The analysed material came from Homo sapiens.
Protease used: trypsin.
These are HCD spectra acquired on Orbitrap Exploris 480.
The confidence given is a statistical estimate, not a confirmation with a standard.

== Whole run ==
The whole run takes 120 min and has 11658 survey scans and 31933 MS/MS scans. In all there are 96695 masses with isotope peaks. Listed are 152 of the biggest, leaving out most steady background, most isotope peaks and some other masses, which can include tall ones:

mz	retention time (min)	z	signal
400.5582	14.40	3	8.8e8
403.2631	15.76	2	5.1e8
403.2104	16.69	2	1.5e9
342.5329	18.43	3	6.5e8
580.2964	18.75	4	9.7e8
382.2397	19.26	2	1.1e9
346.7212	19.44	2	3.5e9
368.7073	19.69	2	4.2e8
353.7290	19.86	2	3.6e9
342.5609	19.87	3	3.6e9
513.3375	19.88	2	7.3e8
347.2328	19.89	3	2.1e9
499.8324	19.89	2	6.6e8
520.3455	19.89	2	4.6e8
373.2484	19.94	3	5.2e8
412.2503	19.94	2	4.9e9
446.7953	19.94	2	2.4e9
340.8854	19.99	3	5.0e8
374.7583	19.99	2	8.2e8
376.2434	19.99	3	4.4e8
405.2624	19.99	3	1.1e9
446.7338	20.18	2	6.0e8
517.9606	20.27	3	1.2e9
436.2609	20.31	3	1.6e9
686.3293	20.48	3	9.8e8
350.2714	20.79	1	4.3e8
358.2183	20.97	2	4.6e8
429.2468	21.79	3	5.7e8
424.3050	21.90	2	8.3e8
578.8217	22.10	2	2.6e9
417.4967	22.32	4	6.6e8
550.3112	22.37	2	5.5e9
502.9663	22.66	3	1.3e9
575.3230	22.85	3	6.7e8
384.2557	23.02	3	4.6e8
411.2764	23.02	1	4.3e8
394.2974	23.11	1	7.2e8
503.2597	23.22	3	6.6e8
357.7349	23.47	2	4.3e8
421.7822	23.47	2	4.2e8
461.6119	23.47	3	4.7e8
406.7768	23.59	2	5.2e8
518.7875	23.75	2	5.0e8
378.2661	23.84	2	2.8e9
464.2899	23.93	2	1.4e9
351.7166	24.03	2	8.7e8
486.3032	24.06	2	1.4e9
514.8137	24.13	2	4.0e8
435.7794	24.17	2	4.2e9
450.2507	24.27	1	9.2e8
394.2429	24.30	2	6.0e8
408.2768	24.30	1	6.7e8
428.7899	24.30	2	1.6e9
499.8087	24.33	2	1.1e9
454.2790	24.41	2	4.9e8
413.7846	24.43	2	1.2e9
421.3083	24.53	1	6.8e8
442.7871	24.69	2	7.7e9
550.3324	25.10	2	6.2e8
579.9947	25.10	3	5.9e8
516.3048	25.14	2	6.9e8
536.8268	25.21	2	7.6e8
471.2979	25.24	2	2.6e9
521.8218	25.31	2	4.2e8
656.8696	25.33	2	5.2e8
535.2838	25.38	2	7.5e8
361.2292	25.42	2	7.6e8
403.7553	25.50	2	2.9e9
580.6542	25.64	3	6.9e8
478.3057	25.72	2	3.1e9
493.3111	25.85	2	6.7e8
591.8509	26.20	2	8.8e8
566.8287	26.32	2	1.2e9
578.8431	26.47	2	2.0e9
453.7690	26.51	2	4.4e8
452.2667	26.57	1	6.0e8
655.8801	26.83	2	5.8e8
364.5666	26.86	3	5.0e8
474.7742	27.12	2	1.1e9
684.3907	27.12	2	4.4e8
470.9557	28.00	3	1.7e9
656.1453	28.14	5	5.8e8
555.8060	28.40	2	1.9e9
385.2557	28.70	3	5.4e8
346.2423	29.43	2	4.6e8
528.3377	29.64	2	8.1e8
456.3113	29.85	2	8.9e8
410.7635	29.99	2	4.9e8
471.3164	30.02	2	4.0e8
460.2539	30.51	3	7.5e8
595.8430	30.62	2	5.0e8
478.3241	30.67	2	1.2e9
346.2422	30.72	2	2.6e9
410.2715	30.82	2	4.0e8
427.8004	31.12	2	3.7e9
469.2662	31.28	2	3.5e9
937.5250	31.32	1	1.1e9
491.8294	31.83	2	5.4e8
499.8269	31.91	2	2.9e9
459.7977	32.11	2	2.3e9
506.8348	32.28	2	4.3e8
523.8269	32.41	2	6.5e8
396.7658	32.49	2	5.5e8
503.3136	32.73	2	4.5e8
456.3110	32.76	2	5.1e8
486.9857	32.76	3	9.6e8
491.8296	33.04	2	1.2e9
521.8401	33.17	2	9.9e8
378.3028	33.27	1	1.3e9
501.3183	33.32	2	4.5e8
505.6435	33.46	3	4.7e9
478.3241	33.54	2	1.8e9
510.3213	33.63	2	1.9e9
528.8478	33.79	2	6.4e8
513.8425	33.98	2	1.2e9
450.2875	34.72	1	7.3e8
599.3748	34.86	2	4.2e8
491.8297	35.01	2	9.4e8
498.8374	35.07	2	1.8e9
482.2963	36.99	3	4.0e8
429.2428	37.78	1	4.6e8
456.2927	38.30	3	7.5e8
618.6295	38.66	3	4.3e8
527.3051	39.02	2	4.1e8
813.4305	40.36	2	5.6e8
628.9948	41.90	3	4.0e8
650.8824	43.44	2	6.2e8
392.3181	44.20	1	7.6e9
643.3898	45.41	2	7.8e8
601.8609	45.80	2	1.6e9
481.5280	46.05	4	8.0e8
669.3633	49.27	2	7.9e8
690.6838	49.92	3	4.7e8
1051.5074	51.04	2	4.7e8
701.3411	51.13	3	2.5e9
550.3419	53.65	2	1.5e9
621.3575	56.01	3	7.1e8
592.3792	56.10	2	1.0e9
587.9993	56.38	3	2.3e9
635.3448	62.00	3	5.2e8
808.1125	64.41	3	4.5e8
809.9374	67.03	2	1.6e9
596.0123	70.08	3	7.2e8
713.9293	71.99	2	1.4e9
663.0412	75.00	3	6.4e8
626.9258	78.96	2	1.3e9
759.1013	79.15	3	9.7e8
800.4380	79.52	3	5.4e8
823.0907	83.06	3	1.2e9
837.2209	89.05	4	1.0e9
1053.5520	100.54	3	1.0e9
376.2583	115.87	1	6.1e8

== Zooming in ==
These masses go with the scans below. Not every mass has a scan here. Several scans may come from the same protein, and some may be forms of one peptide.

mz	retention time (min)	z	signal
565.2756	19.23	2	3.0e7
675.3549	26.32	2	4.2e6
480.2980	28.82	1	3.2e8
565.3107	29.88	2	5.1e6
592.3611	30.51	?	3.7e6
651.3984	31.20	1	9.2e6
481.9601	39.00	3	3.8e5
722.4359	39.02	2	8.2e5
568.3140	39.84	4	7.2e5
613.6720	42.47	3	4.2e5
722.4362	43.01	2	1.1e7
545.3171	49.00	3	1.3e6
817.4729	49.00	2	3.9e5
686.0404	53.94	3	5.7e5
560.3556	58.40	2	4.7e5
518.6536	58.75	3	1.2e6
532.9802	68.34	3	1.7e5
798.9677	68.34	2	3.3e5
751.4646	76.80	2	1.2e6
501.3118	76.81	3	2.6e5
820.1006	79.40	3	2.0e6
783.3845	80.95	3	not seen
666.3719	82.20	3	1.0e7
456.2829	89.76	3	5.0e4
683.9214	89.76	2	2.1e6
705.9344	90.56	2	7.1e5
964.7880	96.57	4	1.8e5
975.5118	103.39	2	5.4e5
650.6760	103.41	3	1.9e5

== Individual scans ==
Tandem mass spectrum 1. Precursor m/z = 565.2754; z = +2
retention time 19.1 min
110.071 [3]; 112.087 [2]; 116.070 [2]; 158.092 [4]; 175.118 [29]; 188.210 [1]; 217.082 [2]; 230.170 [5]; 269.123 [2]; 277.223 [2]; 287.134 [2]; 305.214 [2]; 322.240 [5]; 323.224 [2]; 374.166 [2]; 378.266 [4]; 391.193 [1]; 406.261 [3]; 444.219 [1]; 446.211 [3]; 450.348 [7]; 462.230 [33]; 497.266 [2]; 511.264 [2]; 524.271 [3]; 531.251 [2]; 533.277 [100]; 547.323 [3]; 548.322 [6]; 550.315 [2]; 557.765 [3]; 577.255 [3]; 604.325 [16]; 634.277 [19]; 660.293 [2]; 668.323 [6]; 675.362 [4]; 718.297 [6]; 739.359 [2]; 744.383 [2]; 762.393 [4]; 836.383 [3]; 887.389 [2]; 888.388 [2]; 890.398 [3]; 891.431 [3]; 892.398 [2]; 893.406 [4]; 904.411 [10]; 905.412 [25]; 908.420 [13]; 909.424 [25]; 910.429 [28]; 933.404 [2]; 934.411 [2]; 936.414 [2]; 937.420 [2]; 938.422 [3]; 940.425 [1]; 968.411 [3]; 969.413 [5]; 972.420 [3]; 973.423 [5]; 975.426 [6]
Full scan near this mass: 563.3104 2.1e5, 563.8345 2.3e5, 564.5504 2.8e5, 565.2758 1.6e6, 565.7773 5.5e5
Hits:
  [TMTpro]-TM[Oxidation]DASER | 99%
From: Aldehyde dehydrogenase 1A1 (ALDH1A1, P00352)
Interpreted peaks:
112.087 → imm. R-NH3
158.092 → y1-NH3+
175.118 → y1+
287.134 → y2-NH3+
305.214 → intact tag
374.166 → y3-NH3+
378.266 → a1+
391.193 → y3+
406.261 → b1+
444.219 → y4-H2O+
462.230 → y4+
533.277 → precursor-CH4SO++
577.255 → y5+
604.325 → b3-CH4SO+
660.293 → y6-CH4SO+
668.323 → b3+
675.362 → b4-CH4SO+
739.359 → b4+
762.393 → b5-CH4SO+
891.431 → b6-CH4SO+
937.420 → b6-H2O+
938.422 → b6-H2O+ iso1

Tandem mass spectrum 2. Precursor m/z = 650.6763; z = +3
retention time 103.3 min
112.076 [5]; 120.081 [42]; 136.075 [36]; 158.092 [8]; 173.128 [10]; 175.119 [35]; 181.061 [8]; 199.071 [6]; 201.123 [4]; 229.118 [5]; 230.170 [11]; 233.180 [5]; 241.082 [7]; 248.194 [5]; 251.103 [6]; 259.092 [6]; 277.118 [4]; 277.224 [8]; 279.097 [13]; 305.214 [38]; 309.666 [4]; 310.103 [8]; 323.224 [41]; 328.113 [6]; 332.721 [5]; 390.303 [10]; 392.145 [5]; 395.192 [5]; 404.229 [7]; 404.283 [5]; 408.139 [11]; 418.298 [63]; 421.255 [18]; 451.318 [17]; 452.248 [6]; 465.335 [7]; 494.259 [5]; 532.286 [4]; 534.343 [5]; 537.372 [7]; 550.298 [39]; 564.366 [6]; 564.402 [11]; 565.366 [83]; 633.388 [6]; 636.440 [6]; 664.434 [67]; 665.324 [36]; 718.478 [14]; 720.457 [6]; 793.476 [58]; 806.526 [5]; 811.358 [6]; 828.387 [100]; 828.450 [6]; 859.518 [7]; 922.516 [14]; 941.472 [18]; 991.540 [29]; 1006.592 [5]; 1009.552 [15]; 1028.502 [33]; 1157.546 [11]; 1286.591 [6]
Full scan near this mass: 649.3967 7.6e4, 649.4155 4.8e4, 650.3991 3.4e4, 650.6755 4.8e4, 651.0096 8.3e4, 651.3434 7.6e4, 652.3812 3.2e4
Hits:
  [TMTpro]-IFVEESIYDEFVR | 99%
From: Aldehyde dehydrogenase 1A1 (ALDH1A1, P00352)
Interpreted peaks:
120.081 → imm. F
136.075 → imm. Y
158.092 → y1-NH3+
173.128 → int SI-CO
175.119 → y1+
201.123 → int SI
229.118 → int VE
241.082 → int EE-H2O
251.103 → int YD-CO
259.092 → int EE
277.118 → int EF
279.097 → int YD
305.214 → intact tag
390.303 → a1+
392.145 → int DEF
404.229 → y3-NH3+
408.139 → int YDE
418.298 → b1+
421.255 → y3+
532.286 → y4-H2O+
537.372 → a2+
550.298 → y4+
565.366 → b2+
636.440 → a3+
664.434 → b3+
665.324 → y5+
793.476 → b4+
811.358 → y6-NH3+
828.387 → y6+
922.516 → b5+
941.472 → y7+
991.540 → b6-H2O+
1009.552 → b6+
1028.502 → y8+
1157.546 → y9+
1286.591 → y10+

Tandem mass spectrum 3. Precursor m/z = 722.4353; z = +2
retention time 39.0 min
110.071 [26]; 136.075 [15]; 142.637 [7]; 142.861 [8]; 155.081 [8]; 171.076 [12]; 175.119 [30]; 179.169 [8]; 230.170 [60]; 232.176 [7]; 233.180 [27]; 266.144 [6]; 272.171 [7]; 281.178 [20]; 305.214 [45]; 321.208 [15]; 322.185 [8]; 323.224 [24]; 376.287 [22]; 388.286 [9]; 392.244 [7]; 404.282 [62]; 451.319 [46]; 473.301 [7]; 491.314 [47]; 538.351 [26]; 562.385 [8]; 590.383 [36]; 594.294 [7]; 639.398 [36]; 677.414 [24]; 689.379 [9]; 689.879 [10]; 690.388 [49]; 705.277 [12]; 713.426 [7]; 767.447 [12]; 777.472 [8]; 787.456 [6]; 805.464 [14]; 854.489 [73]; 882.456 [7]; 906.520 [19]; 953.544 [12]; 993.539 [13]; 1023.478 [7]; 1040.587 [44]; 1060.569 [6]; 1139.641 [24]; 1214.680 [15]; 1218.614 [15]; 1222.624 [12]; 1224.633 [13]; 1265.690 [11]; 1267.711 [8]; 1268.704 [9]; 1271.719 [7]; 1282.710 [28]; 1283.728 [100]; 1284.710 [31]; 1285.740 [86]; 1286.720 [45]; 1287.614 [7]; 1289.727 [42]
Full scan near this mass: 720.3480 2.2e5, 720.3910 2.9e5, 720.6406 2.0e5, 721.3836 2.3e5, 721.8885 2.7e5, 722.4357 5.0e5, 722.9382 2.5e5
Hits:
  [TMTpro]-VSVSQTSK[TMTpro] | 99%
From: Coagulation factor IX (F9, P00740)
Interpreted peaks:
305.214 → intact tag
376.287 → a1+
404.282 → b1+
451.319 → y1+
473.301 → b2-H2O+
491.314 → b2+
538.351 → y2+
562.385 → a3+
590.383 → b3+
639.398 → y3+
677.414 → b4+
713.426 → precursor-H2O++
777.472 → a5+
787.456 → b5-H2O+
805.464 → b5+
854.489 → y5+
906.520 → b6+
1040.587 → y7+

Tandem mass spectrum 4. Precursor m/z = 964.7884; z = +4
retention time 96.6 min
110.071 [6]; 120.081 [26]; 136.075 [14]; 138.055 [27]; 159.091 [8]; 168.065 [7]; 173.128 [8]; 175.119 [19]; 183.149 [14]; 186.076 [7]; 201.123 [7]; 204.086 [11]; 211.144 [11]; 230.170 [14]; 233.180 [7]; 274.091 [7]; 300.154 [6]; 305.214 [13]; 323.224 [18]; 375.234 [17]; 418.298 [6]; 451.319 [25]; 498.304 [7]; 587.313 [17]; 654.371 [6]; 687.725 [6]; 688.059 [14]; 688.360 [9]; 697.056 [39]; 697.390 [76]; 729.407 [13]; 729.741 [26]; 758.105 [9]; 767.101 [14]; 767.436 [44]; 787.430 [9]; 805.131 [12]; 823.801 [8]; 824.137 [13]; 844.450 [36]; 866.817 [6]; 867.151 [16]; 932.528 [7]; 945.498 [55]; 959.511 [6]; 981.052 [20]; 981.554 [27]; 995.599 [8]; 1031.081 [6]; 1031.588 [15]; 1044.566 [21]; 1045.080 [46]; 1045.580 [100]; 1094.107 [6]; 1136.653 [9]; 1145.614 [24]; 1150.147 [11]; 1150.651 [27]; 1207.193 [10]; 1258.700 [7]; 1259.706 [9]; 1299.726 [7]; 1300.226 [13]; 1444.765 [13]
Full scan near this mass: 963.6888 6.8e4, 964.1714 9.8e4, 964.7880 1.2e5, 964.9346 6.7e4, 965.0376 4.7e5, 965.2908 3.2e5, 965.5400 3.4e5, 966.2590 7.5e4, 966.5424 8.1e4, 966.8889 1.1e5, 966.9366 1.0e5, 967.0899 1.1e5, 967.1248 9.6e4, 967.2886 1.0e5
Hits:
  [TMTpro]-K[TMTpro]EEPPRPEFLEQPLLGELTVTGVTPDSLR | 99%
From: Tenascin-X (TNXB, P22105)
Interpreted peaks:
120.081 → imm. F
175.119 → y1+
300.154 → int LGE
305.214 → intact tag
375.234 → y3+
498.304 → b3++
587.313 → y5+
654.371 → b11+++
688.360 → y6+
697.056 → b12+++
697.390 → b12+++ iso1
729.407 → b13+++
729.741 → b13+++ iso1
767.101 → b14+++
787.430 → y7+
823.801 → b16+++
824.137 → b16+++ iso1
844.450 → y8+
866.817 → b17+++
867.151 → b17+++ iso1
945.498 → y9+
981.052 → b11++
981.554 → b11++ iso1
995.599 → b3+
1044.566 → y10+
1045.080 → b12++
1045.580 → b12++ iso1
1145.614 → y11+
1150.147 → b14++
1150.651 → b14++ iso1
1258.700 → y12+
1259.706 → y12+ iso1
1299.726 → b17++
1300.226 → b17++ iso1
1444.765 → y14+

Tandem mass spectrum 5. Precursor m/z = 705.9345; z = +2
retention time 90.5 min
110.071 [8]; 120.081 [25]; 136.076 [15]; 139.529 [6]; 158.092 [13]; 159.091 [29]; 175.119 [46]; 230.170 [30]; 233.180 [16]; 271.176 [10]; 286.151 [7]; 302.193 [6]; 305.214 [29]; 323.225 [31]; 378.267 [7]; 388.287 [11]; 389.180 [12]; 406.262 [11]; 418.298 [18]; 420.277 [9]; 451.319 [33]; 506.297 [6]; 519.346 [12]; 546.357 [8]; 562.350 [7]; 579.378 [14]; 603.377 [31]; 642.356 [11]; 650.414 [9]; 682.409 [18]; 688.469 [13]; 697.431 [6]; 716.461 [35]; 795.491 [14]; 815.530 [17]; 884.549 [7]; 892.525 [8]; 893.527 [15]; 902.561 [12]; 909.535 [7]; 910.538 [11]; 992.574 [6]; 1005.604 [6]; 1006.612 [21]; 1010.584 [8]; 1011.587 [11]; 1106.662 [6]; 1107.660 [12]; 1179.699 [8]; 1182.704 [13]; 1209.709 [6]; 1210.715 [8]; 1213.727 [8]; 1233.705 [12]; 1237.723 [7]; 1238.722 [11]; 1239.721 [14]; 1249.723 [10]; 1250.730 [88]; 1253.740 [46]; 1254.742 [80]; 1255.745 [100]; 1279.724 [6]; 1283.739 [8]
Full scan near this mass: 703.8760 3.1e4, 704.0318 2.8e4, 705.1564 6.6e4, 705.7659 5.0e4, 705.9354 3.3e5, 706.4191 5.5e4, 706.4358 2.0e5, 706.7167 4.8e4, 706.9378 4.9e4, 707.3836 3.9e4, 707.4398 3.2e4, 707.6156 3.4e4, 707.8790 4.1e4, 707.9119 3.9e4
Hits:
  [TMTpro]-TIYLNTLLR | 99%
From: Cathepsin F (CTSF, Q9UBX1)
Interpreted peaks:
136.076 → imm. Y
158.092 → y1-NH3+
175.119 → y1+
271.176 → y2-NH3+
305.214 → intact tag
378.267 → a1+
406.262 → b1+
519.346 → b2+
682.409 → b3+
795.491 → b4+
892.525 → y7+
909.535 → b5+
992.574 → b6-H2O+
1005.604 → y8+
1010.584 → b6+

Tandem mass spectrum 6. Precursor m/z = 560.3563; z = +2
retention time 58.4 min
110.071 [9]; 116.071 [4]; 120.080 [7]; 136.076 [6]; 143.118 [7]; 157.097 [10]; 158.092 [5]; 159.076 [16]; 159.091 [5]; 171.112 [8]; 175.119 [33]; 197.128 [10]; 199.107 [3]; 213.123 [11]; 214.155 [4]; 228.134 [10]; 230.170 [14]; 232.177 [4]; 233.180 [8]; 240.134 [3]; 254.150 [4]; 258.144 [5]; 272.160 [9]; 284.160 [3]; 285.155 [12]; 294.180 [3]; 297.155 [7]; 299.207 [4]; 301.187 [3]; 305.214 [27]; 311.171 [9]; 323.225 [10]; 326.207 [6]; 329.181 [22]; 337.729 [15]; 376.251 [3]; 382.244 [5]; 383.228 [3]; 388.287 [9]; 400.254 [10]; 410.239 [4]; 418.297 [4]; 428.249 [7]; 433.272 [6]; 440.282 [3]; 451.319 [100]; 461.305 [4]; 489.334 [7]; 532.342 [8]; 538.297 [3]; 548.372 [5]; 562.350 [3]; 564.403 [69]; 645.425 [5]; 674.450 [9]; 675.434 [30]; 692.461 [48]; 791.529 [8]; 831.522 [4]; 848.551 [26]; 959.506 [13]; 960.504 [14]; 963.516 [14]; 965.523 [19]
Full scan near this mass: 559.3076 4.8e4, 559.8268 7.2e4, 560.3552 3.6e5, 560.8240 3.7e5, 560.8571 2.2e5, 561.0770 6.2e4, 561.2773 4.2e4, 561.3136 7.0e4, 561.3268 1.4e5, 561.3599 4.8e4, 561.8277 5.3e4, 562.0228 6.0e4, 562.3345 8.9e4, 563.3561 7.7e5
Hits:
  TGIGVQLK[TMTpro] | 99%
From: Prolow-density lipoprotein receptor-related protein 1 (LRP1, Q07954)
Interpreted peaks:
143.118 → int GI-CO
157.097 → int GV
159.076 → b2+
171.112 → int GI
228.134 → int VQ
254.150 → b3-H2O+
272.160 → b3+
285.155 → int GVQ
301.187 → a4+
305.214 → intact tag
311.171 → b4-H2O+
329.181 → b4+
400.254 → a5+
410.239 → b5-H2O+
428.249 → b5+
451.319 → y1+
538.297 → b6-H2O+
564.403 → y2+
674.450 → y3-H2O+
675.434 → y3-NH3+
692.461 → y3+
791.529 → y4+
831.522 → y5-NH3+
848.551 → y5+

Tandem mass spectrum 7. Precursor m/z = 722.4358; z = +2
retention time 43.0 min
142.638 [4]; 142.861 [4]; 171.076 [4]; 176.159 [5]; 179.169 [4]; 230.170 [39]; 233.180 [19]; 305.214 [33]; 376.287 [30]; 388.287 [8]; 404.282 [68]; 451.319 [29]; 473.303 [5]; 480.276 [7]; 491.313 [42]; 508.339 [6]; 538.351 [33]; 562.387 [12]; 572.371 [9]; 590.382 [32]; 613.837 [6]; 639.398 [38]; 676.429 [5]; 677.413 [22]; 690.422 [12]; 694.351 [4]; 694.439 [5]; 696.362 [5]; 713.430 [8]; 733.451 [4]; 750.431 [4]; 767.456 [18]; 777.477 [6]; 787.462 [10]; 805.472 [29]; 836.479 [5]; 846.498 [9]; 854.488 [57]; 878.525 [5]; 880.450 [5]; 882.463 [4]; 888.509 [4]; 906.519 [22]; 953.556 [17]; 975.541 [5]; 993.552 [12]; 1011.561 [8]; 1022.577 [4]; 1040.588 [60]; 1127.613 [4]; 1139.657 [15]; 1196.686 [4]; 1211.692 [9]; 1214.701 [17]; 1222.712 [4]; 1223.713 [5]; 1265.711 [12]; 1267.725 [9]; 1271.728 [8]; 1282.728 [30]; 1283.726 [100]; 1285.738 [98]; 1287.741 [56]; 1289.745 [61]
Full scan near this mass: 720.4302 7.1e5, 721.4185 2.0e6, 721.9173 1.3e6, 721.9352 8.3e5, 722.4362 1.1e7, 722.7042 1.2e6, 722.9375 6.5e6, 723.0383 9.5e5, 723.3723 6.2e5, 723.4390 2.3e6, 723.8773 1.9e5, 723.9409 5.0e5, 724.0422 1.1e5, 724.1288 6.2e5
The same precursor as scan 3, but 4 min later. Shared peaks include that scan's b4+, b5+, b6+, y1+, y2+, y3+, y5+ and y7+.
Hits:
  [TMTpro]-VSVSQTSK[TMTpro] | 99%
From: Coagulation factor IX (F9, P00740)
Interpreted peaks:
305.214 → intact tag
376.287 → a1+
404.282 → b1+
451.319 → y1+
473.303 → b2-H2O+
491.313 → b2+
538.351 → y2+
562.387 → a3+
572.371 → b3-H2O+
590.382 → b3+
639.398 → y3+
677.413 → b4+
713.430 → precursor-H2O++
750.431 → y4-NH3+
767.456 → y4+
777.477 → a5+
787.462 → b5-H2O+
805.472 → b5+
836.479 → y5-H2O+
854.488 → y5+
878.525 → a6+
888.509 → b6-H2O+
906.519 → b6+
953.556 → y6+
975.541 → b7-H2O+
993.552 → b7+
1022.577 → y7-H2O+
1040.588 → y7+

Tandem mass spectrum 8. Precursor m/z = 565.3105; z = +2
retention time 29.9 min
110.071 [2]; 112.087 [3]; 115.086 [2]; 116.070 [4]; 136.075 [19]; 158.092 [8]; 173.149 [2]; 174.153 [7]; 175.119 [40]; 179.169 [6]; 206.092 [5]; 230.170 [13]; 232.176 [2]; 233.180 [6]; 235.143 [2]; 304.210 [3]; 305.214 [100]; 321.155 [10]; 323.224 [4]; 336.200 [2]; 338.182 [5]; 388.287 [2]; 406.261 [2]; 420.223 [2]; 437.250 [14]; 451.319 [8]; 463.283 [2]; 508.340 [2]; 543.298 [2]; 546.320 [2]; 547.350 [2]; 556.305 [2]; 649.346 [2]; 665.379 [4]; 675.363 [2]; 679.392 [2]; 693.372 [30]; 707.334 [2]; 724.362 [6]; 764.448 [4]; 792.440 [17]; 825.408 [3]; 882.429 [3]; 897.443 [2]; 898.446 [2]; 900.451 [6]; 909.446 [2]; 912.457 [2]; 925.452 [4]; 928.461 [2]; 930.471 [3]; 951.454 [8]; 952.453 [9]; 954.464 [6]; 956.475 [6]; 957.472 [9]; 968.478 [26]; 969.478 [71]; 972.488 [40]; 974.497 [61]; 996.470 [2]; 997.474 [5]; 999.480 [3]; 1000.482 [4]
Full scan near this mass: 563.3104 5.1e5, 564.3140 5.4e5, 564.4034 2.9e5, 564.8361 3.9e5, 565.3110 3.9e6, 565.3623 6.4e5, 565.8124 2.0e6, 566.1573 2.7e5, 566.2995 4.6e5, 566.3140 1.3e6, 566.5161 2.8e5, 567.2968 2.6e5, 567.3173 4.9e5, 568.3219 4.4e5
Hits:
  [TMTpro]-TGTEVYR | 98%
From: Platelet glycoprotein 4 (CD36, P16671)
Interpreted peaks:
112.087 → imm. R-NH3
136.075 → imm. Y
158.092 → y1-NH3+
175.119 → y1+
305.214 → intact tag
321.155 → y2-NH3+
338.182 → y2+
406.261 → b1+
420.223 → y3-NH3+
437.250 → y3+
463.283 → b2+
546.320 → b3-H2O+
556.305 → precursor-H2O++
665.379 → a4+
675.363 → b4-H2O+
693.372 → b4+
707.334 → y6-NH3+
724.362 → y6+
764.448 → a5+
792.440 → b5+

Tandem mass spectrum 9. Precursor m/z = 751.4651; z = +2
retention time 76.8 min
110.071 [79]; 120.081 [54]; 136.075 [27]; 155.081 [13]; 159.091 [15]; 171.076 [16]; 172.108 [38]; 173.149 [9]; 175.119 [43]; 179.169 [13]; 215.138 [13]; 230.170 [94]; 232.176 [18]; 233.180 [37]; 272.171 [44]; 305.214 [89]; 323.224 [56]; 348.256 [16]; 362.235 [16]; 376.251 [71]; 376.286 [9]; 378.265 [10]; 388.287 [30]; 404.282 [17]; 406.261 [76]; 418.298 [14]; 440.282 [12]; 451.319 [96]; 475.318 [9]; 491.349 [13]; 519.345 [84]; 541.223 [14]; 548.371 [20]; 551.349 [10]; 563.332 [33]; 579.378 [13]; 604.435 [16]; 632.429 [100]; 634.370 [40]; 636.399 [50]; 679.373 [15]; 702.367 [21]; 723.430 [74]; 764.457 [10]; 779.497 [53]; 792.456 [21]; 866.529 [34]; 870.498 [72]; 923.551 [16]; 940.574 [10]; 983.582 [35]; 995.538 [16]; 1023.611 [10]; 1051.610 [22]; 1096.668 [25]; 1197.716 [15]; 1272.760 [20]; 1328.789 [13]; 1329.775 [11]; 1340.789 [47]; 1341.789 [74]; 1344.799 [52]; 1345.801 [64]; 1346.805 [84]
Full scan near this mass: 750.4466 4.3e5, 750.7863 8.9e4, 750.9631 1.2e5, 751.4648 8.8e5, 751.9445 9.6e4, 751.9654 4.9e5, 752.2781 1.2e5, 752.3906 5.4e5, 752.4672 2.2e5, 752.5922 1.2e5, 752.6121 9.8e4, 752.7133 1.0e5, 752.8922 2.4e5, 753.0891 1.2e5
Hits:
  [TMTpro]-TLLFSGQK[TMTpro] | 99%
From: Prolow-density lipoprotein receptor-related protein 1 (LRP1, Q07954)
Interpreted peaks:
120.081 → imm. F
305.214 → intact tag
378.265 → a1+
406.261 → b1+
451.319 → y1+
491.349 → a2+
519.345 → b2+
579.378 → y2+
604.435 → a3+
632.429 → b3+
636.399 → y3+
723.430 → y4+
779.497 → b4+
866.529 → b5+
870.498 → y5+
923.551 → b6+
983.582 → y6+
1023.611 → a7+
1051.610 → b7+
1096.668 → y7+

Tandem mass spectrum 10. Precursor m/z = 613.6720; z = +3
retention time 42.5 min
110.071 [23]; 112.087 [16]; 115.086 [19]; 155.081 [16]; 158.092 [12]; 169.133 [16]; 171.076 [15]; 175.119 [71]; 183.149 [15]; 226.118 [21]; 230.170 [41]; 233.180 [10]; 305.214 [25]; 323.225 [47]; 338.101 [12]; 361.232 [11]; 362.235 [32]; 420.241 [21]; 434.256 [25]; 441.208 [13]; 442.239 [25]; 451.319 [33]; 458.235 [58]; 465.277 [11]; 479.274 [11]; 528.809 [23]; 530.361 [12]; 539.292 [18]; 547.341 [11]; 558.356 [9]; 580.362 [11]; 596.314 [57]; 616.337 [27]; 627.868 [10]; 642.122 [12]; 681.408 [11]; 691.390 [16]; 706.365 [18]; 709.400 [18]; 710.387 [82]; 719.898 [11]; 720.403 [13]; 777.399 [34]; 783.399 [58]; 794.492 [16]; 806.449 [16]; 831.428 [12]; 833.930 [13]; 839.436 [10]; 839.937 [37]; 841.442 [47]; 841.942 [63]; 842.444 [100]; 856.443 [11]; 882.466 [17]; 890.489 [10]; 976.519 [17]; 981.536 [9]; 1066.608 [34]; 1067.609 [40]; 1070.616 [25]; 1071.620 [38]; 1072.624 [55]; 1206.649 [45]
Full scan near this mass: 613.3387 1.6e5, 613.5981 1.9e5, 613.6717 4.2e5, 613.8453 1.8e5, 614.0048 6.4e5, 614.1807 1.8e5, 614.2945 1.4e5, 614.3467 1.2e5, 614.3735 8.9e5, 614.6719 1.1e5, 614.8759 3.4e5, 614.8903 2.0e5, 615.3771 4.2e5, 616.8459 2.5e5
Hits:
  [TMTpro]-DGRPQVVPVEGPER | 99%
From: Tenascin-X (TNXB, P22105)
Interpreted peaks:
112.087 → imm. R-NH3
158.092 → y1-NH3+
175.119 → y1+
305.214 → intact tag
420.241 → b1+
441.208 → y4-NH3+
458.235 → y4+
479.274 → b6++
528.809 → b7++
616.337 → b3-NH3+
691.390 → b10++
710.387 → y13++
719.898 → b11++
720.403 → b11++ iso1
783.399 → y7+
841.442 → b5-NH3+
882.466 → y8+
981.536 → y9+
1206.649 → y11+

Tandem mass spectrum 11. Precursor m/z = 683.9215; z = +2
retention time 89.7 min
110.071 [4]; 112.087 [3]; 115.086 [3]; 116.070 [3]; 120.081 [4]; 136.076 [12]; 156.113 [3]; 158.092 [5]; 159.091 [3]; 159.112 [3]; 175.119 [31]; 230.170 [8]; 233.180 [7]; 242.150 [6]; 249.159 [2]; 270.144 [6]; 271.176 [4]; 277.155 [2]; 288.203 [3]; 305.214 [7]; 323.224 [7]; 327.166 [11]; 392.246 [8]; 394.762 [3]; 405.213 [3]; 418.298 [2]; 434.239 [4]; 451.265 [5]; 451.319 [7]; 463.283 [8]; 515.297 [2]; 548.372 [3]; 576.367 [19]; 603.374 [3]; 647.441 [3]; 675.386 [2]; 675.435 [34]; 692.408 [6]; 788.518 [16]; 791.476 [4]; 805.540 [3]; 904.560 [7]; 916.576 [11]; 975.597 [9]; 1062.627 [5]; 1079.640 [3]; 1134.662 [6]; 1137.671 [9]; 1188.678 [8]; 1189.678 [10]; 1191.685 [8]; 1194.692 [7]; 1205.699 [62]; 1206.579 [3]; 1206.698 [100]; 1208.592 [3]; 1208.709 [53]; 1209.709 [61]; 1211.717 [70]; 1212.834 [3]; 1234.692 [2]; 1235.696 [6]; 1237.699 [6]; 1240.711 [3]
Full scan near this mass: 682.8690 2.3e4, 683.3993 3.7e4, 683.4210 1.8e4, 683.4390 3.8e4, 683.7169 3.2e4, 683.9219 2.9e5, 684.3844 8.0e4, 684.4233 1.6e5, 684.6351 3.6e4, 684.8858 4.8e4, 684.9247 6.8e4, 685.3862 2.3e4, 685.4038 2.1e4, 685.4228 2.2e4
Hits:
  [TMTpro]-SALVLQYLR | 99%
From: Coagulation factor IX (F9, P00740)
Interpreted peaks:
112.087 → imm. R-NH3
136.076 → imm. Y
158.092 → y1-NH3+
175.119 → y1+
271.176 → y2-NH3+
288.203 → y2+
305.214 → intact tag
392.246 → b1+
405.213 → int LQY
434.239 → y3-NH3+
451.265 → y3+
463.283 → b2+
548.372 → a3+
576.367 → b3+
647.441 → a4+
675.386 → y5-NH3+
675.435 → b4+
692.408 → y5+
788.518 → b5+
791.476 → y6+
904.560 → y7+
916.576 → b6+
975.597 → y8+
1079.640 → b7+

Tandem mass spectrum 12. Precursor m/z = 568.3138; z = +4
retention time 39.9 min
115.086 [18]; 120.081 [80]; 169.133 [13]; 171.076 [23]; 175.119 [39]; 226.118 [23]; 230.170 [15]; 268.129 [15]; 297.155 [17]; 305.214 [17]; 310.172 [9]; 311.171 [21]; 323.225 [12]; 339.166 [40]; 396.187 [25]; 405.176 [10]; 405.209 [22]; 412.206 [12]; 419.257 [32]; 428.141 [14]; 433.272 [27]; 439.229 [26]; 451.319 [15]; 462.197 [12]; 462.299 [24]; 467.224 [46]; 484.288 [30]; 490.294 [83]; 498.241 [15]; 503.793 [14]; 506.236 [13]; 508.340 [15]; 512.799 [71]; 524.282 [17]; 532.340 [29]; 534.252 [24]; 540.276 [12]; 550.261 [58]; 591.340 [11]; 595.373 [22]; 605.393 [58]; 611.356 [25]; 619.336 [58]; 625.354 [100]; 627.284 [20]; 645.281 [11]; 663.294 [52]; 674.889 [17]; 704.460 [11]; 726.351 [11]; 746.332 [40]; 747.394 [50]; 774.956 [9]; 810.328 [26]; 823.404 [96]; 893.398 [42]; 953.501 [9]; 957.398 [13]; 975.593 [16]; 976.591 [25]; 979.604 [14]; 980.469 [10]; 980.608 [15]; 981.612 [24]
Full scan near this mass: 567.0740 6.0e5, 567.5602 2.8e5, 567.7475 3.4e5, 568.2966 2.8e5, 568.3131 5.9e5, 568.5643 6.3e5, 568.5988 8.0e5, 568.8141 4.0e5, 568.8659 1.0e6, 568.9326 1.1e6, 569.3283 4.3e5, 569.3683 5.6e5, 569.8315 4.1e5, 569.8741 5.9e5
Hits:
  [TMTpro]-DK[TMTpro]DGPQVVPVEGHER | 99%
From: Tenascin-X (TNXB, P22105)
Interpreted peaks:
175.119 → y1+
305.214 → intact tag
412.206 → y7++
484.288 → b3++
498.241 → y4+
503.793 → b4-H2O++
512.799 → b4++
625.354 → b6++
627.284 → y5+
674.889 → b7++
726.351 → y6+
823.404 → y7+

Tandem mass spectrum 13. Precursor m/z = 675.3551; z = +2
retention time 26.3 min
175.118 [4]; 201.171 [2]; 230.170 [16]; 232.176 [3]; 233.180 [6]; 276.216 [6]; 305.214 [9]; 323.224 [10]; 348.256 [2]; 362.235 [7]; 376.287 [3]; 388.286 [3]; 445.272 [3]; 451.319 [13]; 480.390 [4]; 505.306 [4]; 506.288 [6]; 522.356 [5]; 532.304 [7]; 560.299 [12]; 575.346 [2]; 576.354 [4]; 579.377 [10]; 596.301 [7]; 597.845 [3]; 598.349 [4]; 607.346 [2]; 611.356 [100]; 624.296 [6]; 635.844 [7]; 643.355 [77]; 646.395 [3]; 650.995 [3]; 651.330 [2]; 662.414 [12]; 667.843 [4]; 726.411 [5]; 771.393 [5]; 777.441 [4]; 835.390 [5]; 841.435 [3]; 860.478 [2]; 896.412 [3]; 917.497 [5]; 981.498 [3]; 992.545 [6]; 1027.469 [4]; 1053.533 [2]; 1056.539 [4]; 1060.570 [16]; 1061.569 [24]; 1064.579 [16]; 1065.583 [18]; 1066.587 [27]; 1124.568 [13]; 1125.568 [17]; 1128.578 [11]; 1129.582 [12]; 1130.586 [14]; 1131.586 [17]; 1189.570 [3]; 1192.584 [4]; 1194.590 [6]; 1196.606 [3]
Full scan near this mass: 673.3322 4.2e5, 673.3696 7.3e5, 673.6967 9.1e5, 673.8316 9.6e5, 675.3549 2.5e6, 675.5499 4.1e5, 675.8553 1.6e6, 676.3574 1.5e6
Hits:
  [TMTpro]-GM[Oxidation]DM[Oxidation]GAK[TMTpro] | 90%
From: Prolow-density lipoprotein receptor-related protein 1 (LRP1, Q07954)
Interpreted peaks:
305.214 → intact tag
362.235 → b1+
445.272 → b2-CH4SO+
451.319 → y1+
522.356 → y2+
560.299 → b3-CH4SO+
579.377 → y3+
596.301 → a3+
624.296 → b3+
643.355 → precursor-CH4SO++
662.414 → y4-CH4SO+
726.411 → y4+
777.441 → y5-CH4SO+
835.390 → b6-CH4SO+
841.435 → y5+

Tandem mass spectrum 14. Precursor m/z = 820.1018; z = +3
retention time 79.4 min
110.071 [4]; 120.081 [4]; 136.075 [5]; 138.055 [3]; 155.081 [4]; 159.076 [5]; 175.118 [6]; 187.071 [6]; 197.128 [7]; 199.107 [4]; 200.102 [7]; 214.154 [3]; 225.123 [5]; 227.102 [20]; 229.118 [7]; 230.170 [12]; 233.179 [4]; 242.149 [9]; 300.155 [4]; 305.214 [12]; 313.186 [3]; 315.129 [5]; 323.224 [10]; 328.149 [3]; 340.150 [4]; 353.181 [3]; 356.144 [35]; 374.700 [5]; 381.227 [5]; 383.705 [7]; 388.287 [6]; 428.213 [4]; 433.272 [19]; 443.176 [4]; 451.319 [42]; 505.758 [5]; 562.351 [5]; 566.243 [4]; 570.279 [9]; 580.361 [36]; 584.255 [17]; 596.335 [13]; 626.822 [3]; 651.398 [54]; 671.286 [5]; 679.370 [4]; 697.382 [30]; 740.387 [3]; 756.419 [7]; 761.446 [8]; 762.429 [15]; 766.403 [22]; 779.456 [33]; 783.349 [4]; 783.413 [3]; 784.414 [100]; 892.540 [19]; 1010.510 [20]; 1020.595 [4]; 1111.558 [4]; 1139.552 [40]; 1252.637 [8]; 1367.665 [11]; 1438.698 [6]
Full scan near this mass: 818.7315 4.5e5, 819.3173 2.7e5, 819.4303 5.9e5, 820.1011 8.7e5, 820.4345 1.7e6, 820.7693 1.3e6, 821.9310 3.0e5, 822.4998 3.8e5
Hits:
  [TMTpro]-QYTSPEEIDAQLQAEK[TMTpro] | 99%
From: 28 kDa heat- and acid-stable phosphoprotein (PDAP1, Q13442)
Interpreted peaks:
136.075 → imm. Y
159.076 → int DA-CO
187.071 → int DA
199.107 → int PE-CO
200.102 → int AQ
214.154 → int QL-CO
227.102 → int PE
229.118 → int ID
242.149 → int QL
300.155 → int IDA
305.214 → intact tag
313.186 → int AQL
315.129 → int DAQ
356.144 → int PEE
381.227 → y4-H2O++
428.213 → int IDAQ
433.272 → b1+
443.176 → int SPEE
451.319 → y1+
562.351 → y2-H2O+
580.361 → y2+
584.255 → int PEEID
596.335 → b2+
651.398 → y3+
679.370 → b3-H2O+
697.382 → b3+
756.419 → a4+
761.446 → y4-H2O+
762.429 → y4-NH3+
766.403 → b4-H2O+
779.456 → y4+
784.414 → b4+
892.540 → y5+
1010.510 → b6+
1020.595 → y6+
1111.558 → a7+
1139.552 → b7+
1252.637 → b8+
1367.665 → b9+
1438.698 → b10+

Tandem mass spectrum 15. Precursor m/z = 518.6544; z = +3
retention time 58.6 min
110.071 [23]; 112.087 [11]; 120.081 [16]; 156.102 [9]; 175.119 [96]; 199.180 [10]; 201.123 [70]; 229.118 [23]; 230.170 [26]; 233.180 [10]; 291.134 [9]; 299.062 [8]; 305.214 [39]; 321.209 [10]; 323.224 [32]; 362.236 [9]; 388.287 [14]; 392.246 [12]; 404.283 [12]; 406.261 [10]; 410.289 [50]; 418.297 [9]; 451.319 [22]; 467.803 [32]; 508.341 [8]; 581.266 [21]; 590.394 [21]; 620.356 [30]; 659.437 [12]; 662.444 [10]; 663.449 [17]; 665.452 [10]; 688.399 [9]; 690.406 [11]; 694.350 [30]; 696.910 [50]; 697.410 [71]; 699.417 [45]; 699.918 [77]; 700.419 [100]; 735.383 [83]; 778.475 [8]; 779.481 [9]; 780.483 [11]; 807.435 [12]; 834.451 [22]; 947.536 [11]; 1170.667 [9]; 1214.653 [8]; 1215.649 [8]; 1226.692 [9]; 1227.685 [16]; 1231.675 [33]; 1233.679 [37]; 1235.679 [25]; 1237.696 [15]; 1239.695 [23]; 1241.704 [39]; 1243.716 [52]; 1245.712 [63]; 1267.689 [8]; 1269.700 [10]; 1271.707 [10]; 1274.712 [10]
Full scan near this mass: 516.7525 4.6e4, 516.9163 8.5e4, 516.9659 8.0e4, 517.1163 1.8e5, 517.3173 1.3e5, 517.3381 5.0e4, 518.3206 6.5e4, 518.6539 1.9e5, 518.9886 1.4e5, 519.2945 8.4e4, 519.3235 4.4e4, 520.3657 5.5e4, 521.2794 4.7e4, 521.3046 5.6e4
Hits:
  [TMTpro]-SLDDVIK[TMTpro]R | 99%
From: Aldehyde dehydrogenase 1A1 (ALDH1A1, P00352)
Interpreted peaks:
112.087 → imm. R-NH3
175.119 → y1+
305.214 → intact tag
392.246 → b1+
410.289 → y4++
467.803 → y5++
590.394 → y2-NH3+
620.356 → b3+
735.383 → b4+
834.451 → b5+
947.536 → b6+

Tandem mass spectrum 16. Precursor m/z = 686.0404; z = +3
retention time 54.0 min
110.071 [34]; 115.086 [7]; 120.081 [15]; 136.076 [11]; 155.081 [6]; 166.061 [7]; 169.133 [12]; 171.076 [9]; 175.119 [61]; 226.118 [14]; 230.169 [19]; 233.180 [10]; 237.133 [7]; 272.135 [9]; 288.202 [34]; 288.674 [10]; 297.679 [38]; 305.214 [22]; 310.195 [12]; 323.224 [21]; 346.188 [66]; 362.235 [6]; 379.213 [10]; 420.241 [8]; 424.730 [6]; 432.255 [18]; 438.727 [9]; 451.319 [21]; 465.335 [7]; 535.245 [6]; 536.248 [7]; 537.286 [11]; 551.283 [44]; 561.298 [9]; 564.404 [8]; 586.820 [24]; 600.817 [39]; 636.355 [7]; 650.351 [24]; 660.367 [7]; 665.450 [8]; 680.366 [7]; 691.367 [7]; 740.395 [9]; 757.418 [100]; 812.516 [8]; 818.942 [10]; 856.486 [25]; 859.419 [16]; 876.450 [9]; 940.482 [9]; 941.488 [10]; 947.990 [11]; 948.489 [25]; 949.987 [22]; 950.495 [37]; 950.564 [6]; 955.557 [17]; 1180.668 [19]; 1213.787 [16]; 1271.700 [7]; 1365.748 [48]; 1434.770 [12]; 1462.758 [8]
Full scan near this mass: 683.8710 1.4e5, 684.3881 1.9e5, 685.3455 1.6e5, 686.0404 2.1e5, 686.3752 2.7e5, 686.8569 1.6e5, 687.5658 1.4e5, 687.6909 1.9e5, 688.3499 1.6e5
Hits:
  [TMTpro]-DRDGQPQVVPVEGSLR | 99%
From: Tenascin-X (TNXB, P22105)
Interpreted peaks:
175.119 → y1+
226.118 → int QP
272.135 → int RD
288.202 → y2+
288.674 → b2++
305.214 → intact tag
346.188 → b3++
379.213 → y7++
420.241 → b1+
432.255 → y4+
438.727 → b5++
551.283 → b7++
561.298 → y5+
600.817 → b8++
650.351 → b9++
660.367 → y6+
680.366 → precursor-NH3+++
691.367 → b3+
740.395 → y7-NH3+
757.418 → y7+
818.942 → y15++
856.486 → y8+
859.419 → b5-NH3+
876.450 → b5+
955.557 → y9+
1180.668 → y11+
1365.748 → y13+
1462.758 → y14-H2O+

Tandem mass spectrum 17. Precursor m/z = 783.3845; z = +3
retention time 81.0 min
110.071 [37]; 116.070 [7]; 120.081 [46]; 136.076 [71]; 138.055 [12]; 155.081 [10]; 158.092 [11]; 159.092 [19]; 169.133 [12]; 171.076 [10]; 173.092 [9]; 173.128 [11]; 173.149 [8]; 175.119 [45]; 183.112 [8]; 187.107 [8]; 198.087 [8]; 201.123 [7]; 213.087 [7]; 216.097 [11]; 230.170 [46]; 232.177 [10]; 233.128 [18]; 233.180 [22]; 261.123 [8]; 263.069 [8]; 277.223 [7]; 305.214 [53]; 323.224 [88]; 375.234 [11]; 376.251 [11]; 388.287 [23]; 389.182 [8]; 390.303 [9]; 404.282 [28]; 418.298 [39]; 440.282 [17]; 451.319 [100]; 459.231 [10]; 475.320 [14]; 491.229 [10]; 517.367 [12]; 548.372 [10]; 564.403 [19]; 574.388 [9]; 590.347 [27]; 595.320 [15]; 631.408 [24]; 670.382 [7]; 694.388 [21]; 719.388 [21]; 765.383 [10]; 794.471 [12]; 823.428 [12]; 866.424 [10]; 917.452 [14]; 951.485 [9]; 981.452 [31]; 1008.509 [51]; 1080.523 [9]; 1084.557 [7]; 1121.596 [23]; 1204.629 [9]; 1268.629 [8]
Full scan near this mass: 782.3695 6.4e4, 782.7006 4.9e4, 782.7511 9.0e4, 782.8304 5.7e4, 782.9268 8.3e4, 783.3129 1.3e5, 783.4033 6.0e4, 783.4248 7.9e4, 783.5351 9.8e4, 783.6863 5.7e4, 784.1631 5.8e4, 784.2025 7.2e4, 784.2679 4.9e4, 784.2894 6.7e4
Hits:
  [TMTpro]-VADEM[Oxidation]DVM[Oxidation]LGQEVGYSIR | 99%
From: ATP-dependent RNA helicase DHX15 (DHX15, O43143)
Interpreted peaks:
136.076 → imm. Y
158.092 → y1-NH3+
175.119 → y1+
305.214 → intact tag
375.234 → y3+
404.282 → b1+
475.320 → b2+
590.347 → b3+
595.320 → y5+
694.388 → y6+
719.388 → b4+
823.428 → y7+
866.424 → b5+
917.452 → b6-CH4SO+
951.485 → y8+
981.452 → b6+
1008.509 → y9+
1080.523 → b7+
1121.596 → y10+
1204.629 → y11-CH4SO+
1268.629 → y11+

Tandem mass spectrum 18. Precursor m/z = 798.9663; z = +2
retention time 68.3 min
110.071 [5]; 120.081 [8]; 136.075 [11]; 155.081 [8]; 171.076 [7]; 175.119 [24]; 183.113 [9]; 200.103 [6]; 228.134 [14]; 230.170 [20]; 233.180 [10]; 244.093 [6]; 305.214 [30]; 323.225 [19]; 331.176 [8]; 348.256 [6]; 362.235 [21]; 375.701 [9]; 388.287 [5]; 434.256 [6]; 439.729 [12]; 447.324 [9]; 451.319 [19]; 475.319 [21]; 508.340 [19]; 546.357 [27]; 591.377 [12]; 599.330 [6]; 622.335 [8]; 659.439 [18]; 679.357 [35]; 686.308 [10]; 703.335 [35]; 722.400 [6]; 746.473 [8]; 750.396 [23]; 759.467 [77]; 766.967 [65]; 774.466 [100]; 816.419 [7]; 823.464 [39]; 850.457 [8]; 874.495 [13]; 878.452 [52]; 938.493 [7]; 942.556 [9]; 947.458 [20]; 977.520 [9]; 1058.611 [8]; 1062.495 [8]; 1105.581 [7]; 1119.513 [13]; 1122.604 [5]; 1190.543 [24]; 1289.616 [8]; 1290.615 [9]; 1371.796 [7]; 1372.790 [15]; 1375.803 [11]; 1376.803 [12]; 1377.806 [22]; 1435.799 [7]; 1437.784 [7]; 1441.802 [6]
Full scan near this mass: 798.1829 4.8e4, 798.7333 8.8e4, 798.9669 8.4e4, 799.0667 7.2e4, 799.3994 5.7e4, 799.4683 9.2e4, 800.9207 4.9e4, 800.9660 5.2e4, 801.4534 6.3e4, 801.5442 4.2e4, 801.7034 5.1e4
Hits:
  [TMTpro]-GIALDPAM[Oxidation]GK[TMTpro] | 99%
From: Prolow-density lipoprotein receptor-related protein 1 (LRP1, Q07954)
Interpreted peaks:
305.214 → intact tag
362.235 → b1+
447.324 → a2+
451.319 → y1+
475.319 → b2+
508.340 → y2+
546.357 → b3+
591.377 → y3-CH4SO+
659.439 → b4+
746.473 → a5+
759.467 → y5-CH4SO+
766.967 → precursor-CH4SO++
774.466 → b5+
823.464 → y5+
874.495 → y6-CH4SO+
938.493 → y6+
942.556 → b7+
1058.611 → y8-CH4SO+
1105.581 → y8-NH3+
1122.604 → y8+

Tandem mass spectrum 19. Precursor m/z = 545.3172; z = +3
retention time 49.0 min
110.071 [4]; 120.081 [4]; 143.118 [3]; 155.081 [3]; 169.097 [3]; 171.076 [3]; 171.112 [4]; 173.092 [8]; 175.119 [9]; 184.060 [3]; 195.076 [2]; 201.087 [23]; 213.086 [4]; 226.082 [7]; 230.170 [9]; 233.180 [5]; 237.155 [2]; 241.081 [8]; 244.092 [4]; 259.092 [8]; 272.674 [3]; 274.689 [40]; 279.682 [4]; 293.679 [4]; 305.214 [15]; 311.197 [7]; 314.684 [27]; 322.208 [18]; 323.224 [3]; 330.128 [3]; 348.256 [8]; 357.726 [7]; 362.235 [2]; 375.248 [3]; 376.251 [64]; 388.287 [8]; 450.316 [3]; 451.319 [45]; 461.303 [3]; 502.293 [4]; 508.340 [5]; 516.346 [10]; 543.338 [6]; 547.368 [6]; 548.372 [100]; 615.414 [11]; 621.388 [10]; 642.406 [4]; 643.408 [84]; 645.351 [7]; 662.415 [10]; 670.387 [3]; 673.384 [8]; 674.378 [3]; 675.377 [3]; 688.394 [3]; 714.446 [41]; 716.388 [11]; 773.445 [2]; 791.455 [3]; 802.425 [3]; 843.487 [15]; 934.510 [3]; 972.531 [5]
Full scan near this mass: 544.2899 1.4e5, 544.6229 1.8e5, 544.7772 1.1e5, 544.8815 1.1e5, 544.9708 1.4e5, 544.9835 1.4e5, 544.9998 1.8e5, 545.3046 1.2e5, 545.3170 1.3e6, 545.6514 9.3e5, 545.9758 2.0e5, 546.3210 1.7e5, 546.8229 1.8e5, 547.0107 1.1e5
Hits:
  [TMTpro]-APAVAEENPK[TMTpro] | 99%
From: Insulin-like growth factor-binding protein 6 (IGFBP6, P24592)
Interpreted peaks:
143.118 → int AV-CO
169.097 → int PA
171.112 → int AV
173.092 → int AE-CO
201.087 → int AE
226.082 → int EN-H2O
241.081 → int EE-H2O
244.092 → int EN
259.092 → int EE
274.689 → y2++
305.214 → intact tag
330.128 → int AEE
348.256 → a1+
376.251 → b1+
451.319 → y1+
516.346 → a3+
548.372 → y2+
615.414 → a4+
643.408 → b4+
662.415 → y3+
714.446 → b5+
773.445 → y4-H2O+
791.455 → y4+
843.487 → b6+
972.531 → b7+

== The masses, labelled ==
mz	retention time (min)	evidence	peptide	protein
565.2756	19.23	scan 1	[TMTpro]-TM[Oxidation]DASER	ALDH1A1
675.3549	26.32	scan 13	[TMTpro]-GM[Oxidation]DM[Oxidation]GAK[TMTpro]	LRP1
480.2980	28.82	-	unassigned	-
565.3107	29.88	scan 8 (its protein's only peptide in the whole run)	[TMTpro]-TGTEVYR	CD36 (rests on one peptide)
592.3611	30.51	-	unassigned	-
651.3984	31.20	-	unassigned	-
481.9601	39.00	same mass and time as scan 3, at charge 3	[TMTpro]-VSVSQTSK[TMTpro]	F9
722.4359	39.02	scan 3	[TMTpro]-VSVSQTSK[TMTpro]	F9
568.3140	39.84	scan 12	[TMTpro]-DK[TMTpro]DGPQVVPVEGHER	TNXB
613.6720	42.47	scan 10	[TMTpro]-DGRPQVVPVEGPER	TNXB
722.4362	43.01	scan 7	[TMTpro]-VSVSQTSK[TMTpro]	F9
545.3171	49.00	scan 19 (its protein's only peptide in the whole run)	[TMTpro]-APAVAEENPK[TMTpro]	IGFBP6 (rests on one peptide)
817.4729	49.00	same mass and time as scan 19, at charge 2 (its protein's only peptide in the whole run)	[TMTpro]-APAVAEENPK[TMTpro]	IGFBP6 (rests on one peptide)
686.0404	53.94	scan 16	[TMTpro]-DRDGQPQVVPVEGSLR	TNXB
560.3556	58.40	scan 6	TGIGVQLK[TMTpro]	LRP1
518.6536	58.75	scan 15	[TMTpro]-SLDDVIK[TMTpro]R	ALDH1A1
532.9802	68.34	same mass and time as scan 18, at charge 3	[TMTpro]-GIALDPAM[Oxidation]GK[TMTpro]	LRP1
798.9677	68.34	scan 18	[TMTpro]-GIALDPAM[Oxidation]GK[TMTpro]	LRP1
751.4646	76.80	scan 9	[TMTpro]-TLLFSGQK[TMTpro]	LRP1
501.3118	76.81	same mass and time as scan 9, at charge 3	[TMTpro]-TLLFSGQK[TMTpro]	LRP1
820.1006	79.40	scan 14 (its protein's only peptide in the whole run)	[TMTpro]-QYTSPEEIDAQLQAEK[TMTpro]	PDAP1 (rests on one peptide)
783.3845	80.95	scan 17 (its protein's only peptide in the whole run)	[TMTpro]-VADEM[Oxidation]DVM[Oxidation]LGQEVGYSIR	DHX15 (rests on one peptide)
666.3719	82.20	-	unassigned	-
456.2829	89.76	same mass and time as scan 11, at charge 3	[TMTpro]-SALVLQYLR	F9
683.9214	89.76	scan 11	[TMTpro]-SALVLQYLR	F9
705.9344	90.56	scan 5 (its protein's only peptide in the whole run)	[TMTpro]-TIYLNTLLR	CTSF (rests on one peptide)
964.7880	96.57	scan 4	[TMTpro]-K[TMTpro]EEPPRPEFLEQPLLGELTVTGVTPDSLR	TNXB
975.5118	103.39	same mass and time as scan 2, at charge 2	[TMTpro]-IFVEESIYDEFVR	ALDH1A1
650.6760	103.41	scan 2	[TMTpro]-IFVEESIYDEFVR	ALDH1A1

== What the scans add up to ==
- Scans 1, 2 and 15: 3 peptides of Aldehyde dehydrogenase 1A1 (ALDH1A1, P00352). These scans cover residues 79-85, 309-321 and 413-420 of its 501 residues.
- Scans 3, 7 and 11: 2 peptides of Coagulation factor IX (F9, P00740). These scans cover residues 181-188 and 365-373 of its 461 residues.
- Scans 4, 10, 12 and 16: 4 peptides of Tenascin-X (TNXB, P22105). These scans cover residues 1197-1210, 1250-1278, 1710-1724 and 1812-1827 of its 4244 residues.
- Scans 6, 9, 13 and 18: 4 peptides of Prolow-density lipoprotein receptor-related protein 1 (LRP1, Q07954). These scans cover residues 327-336, 540-546, 1735-1742 and 2136-2143 of its 4544 residues.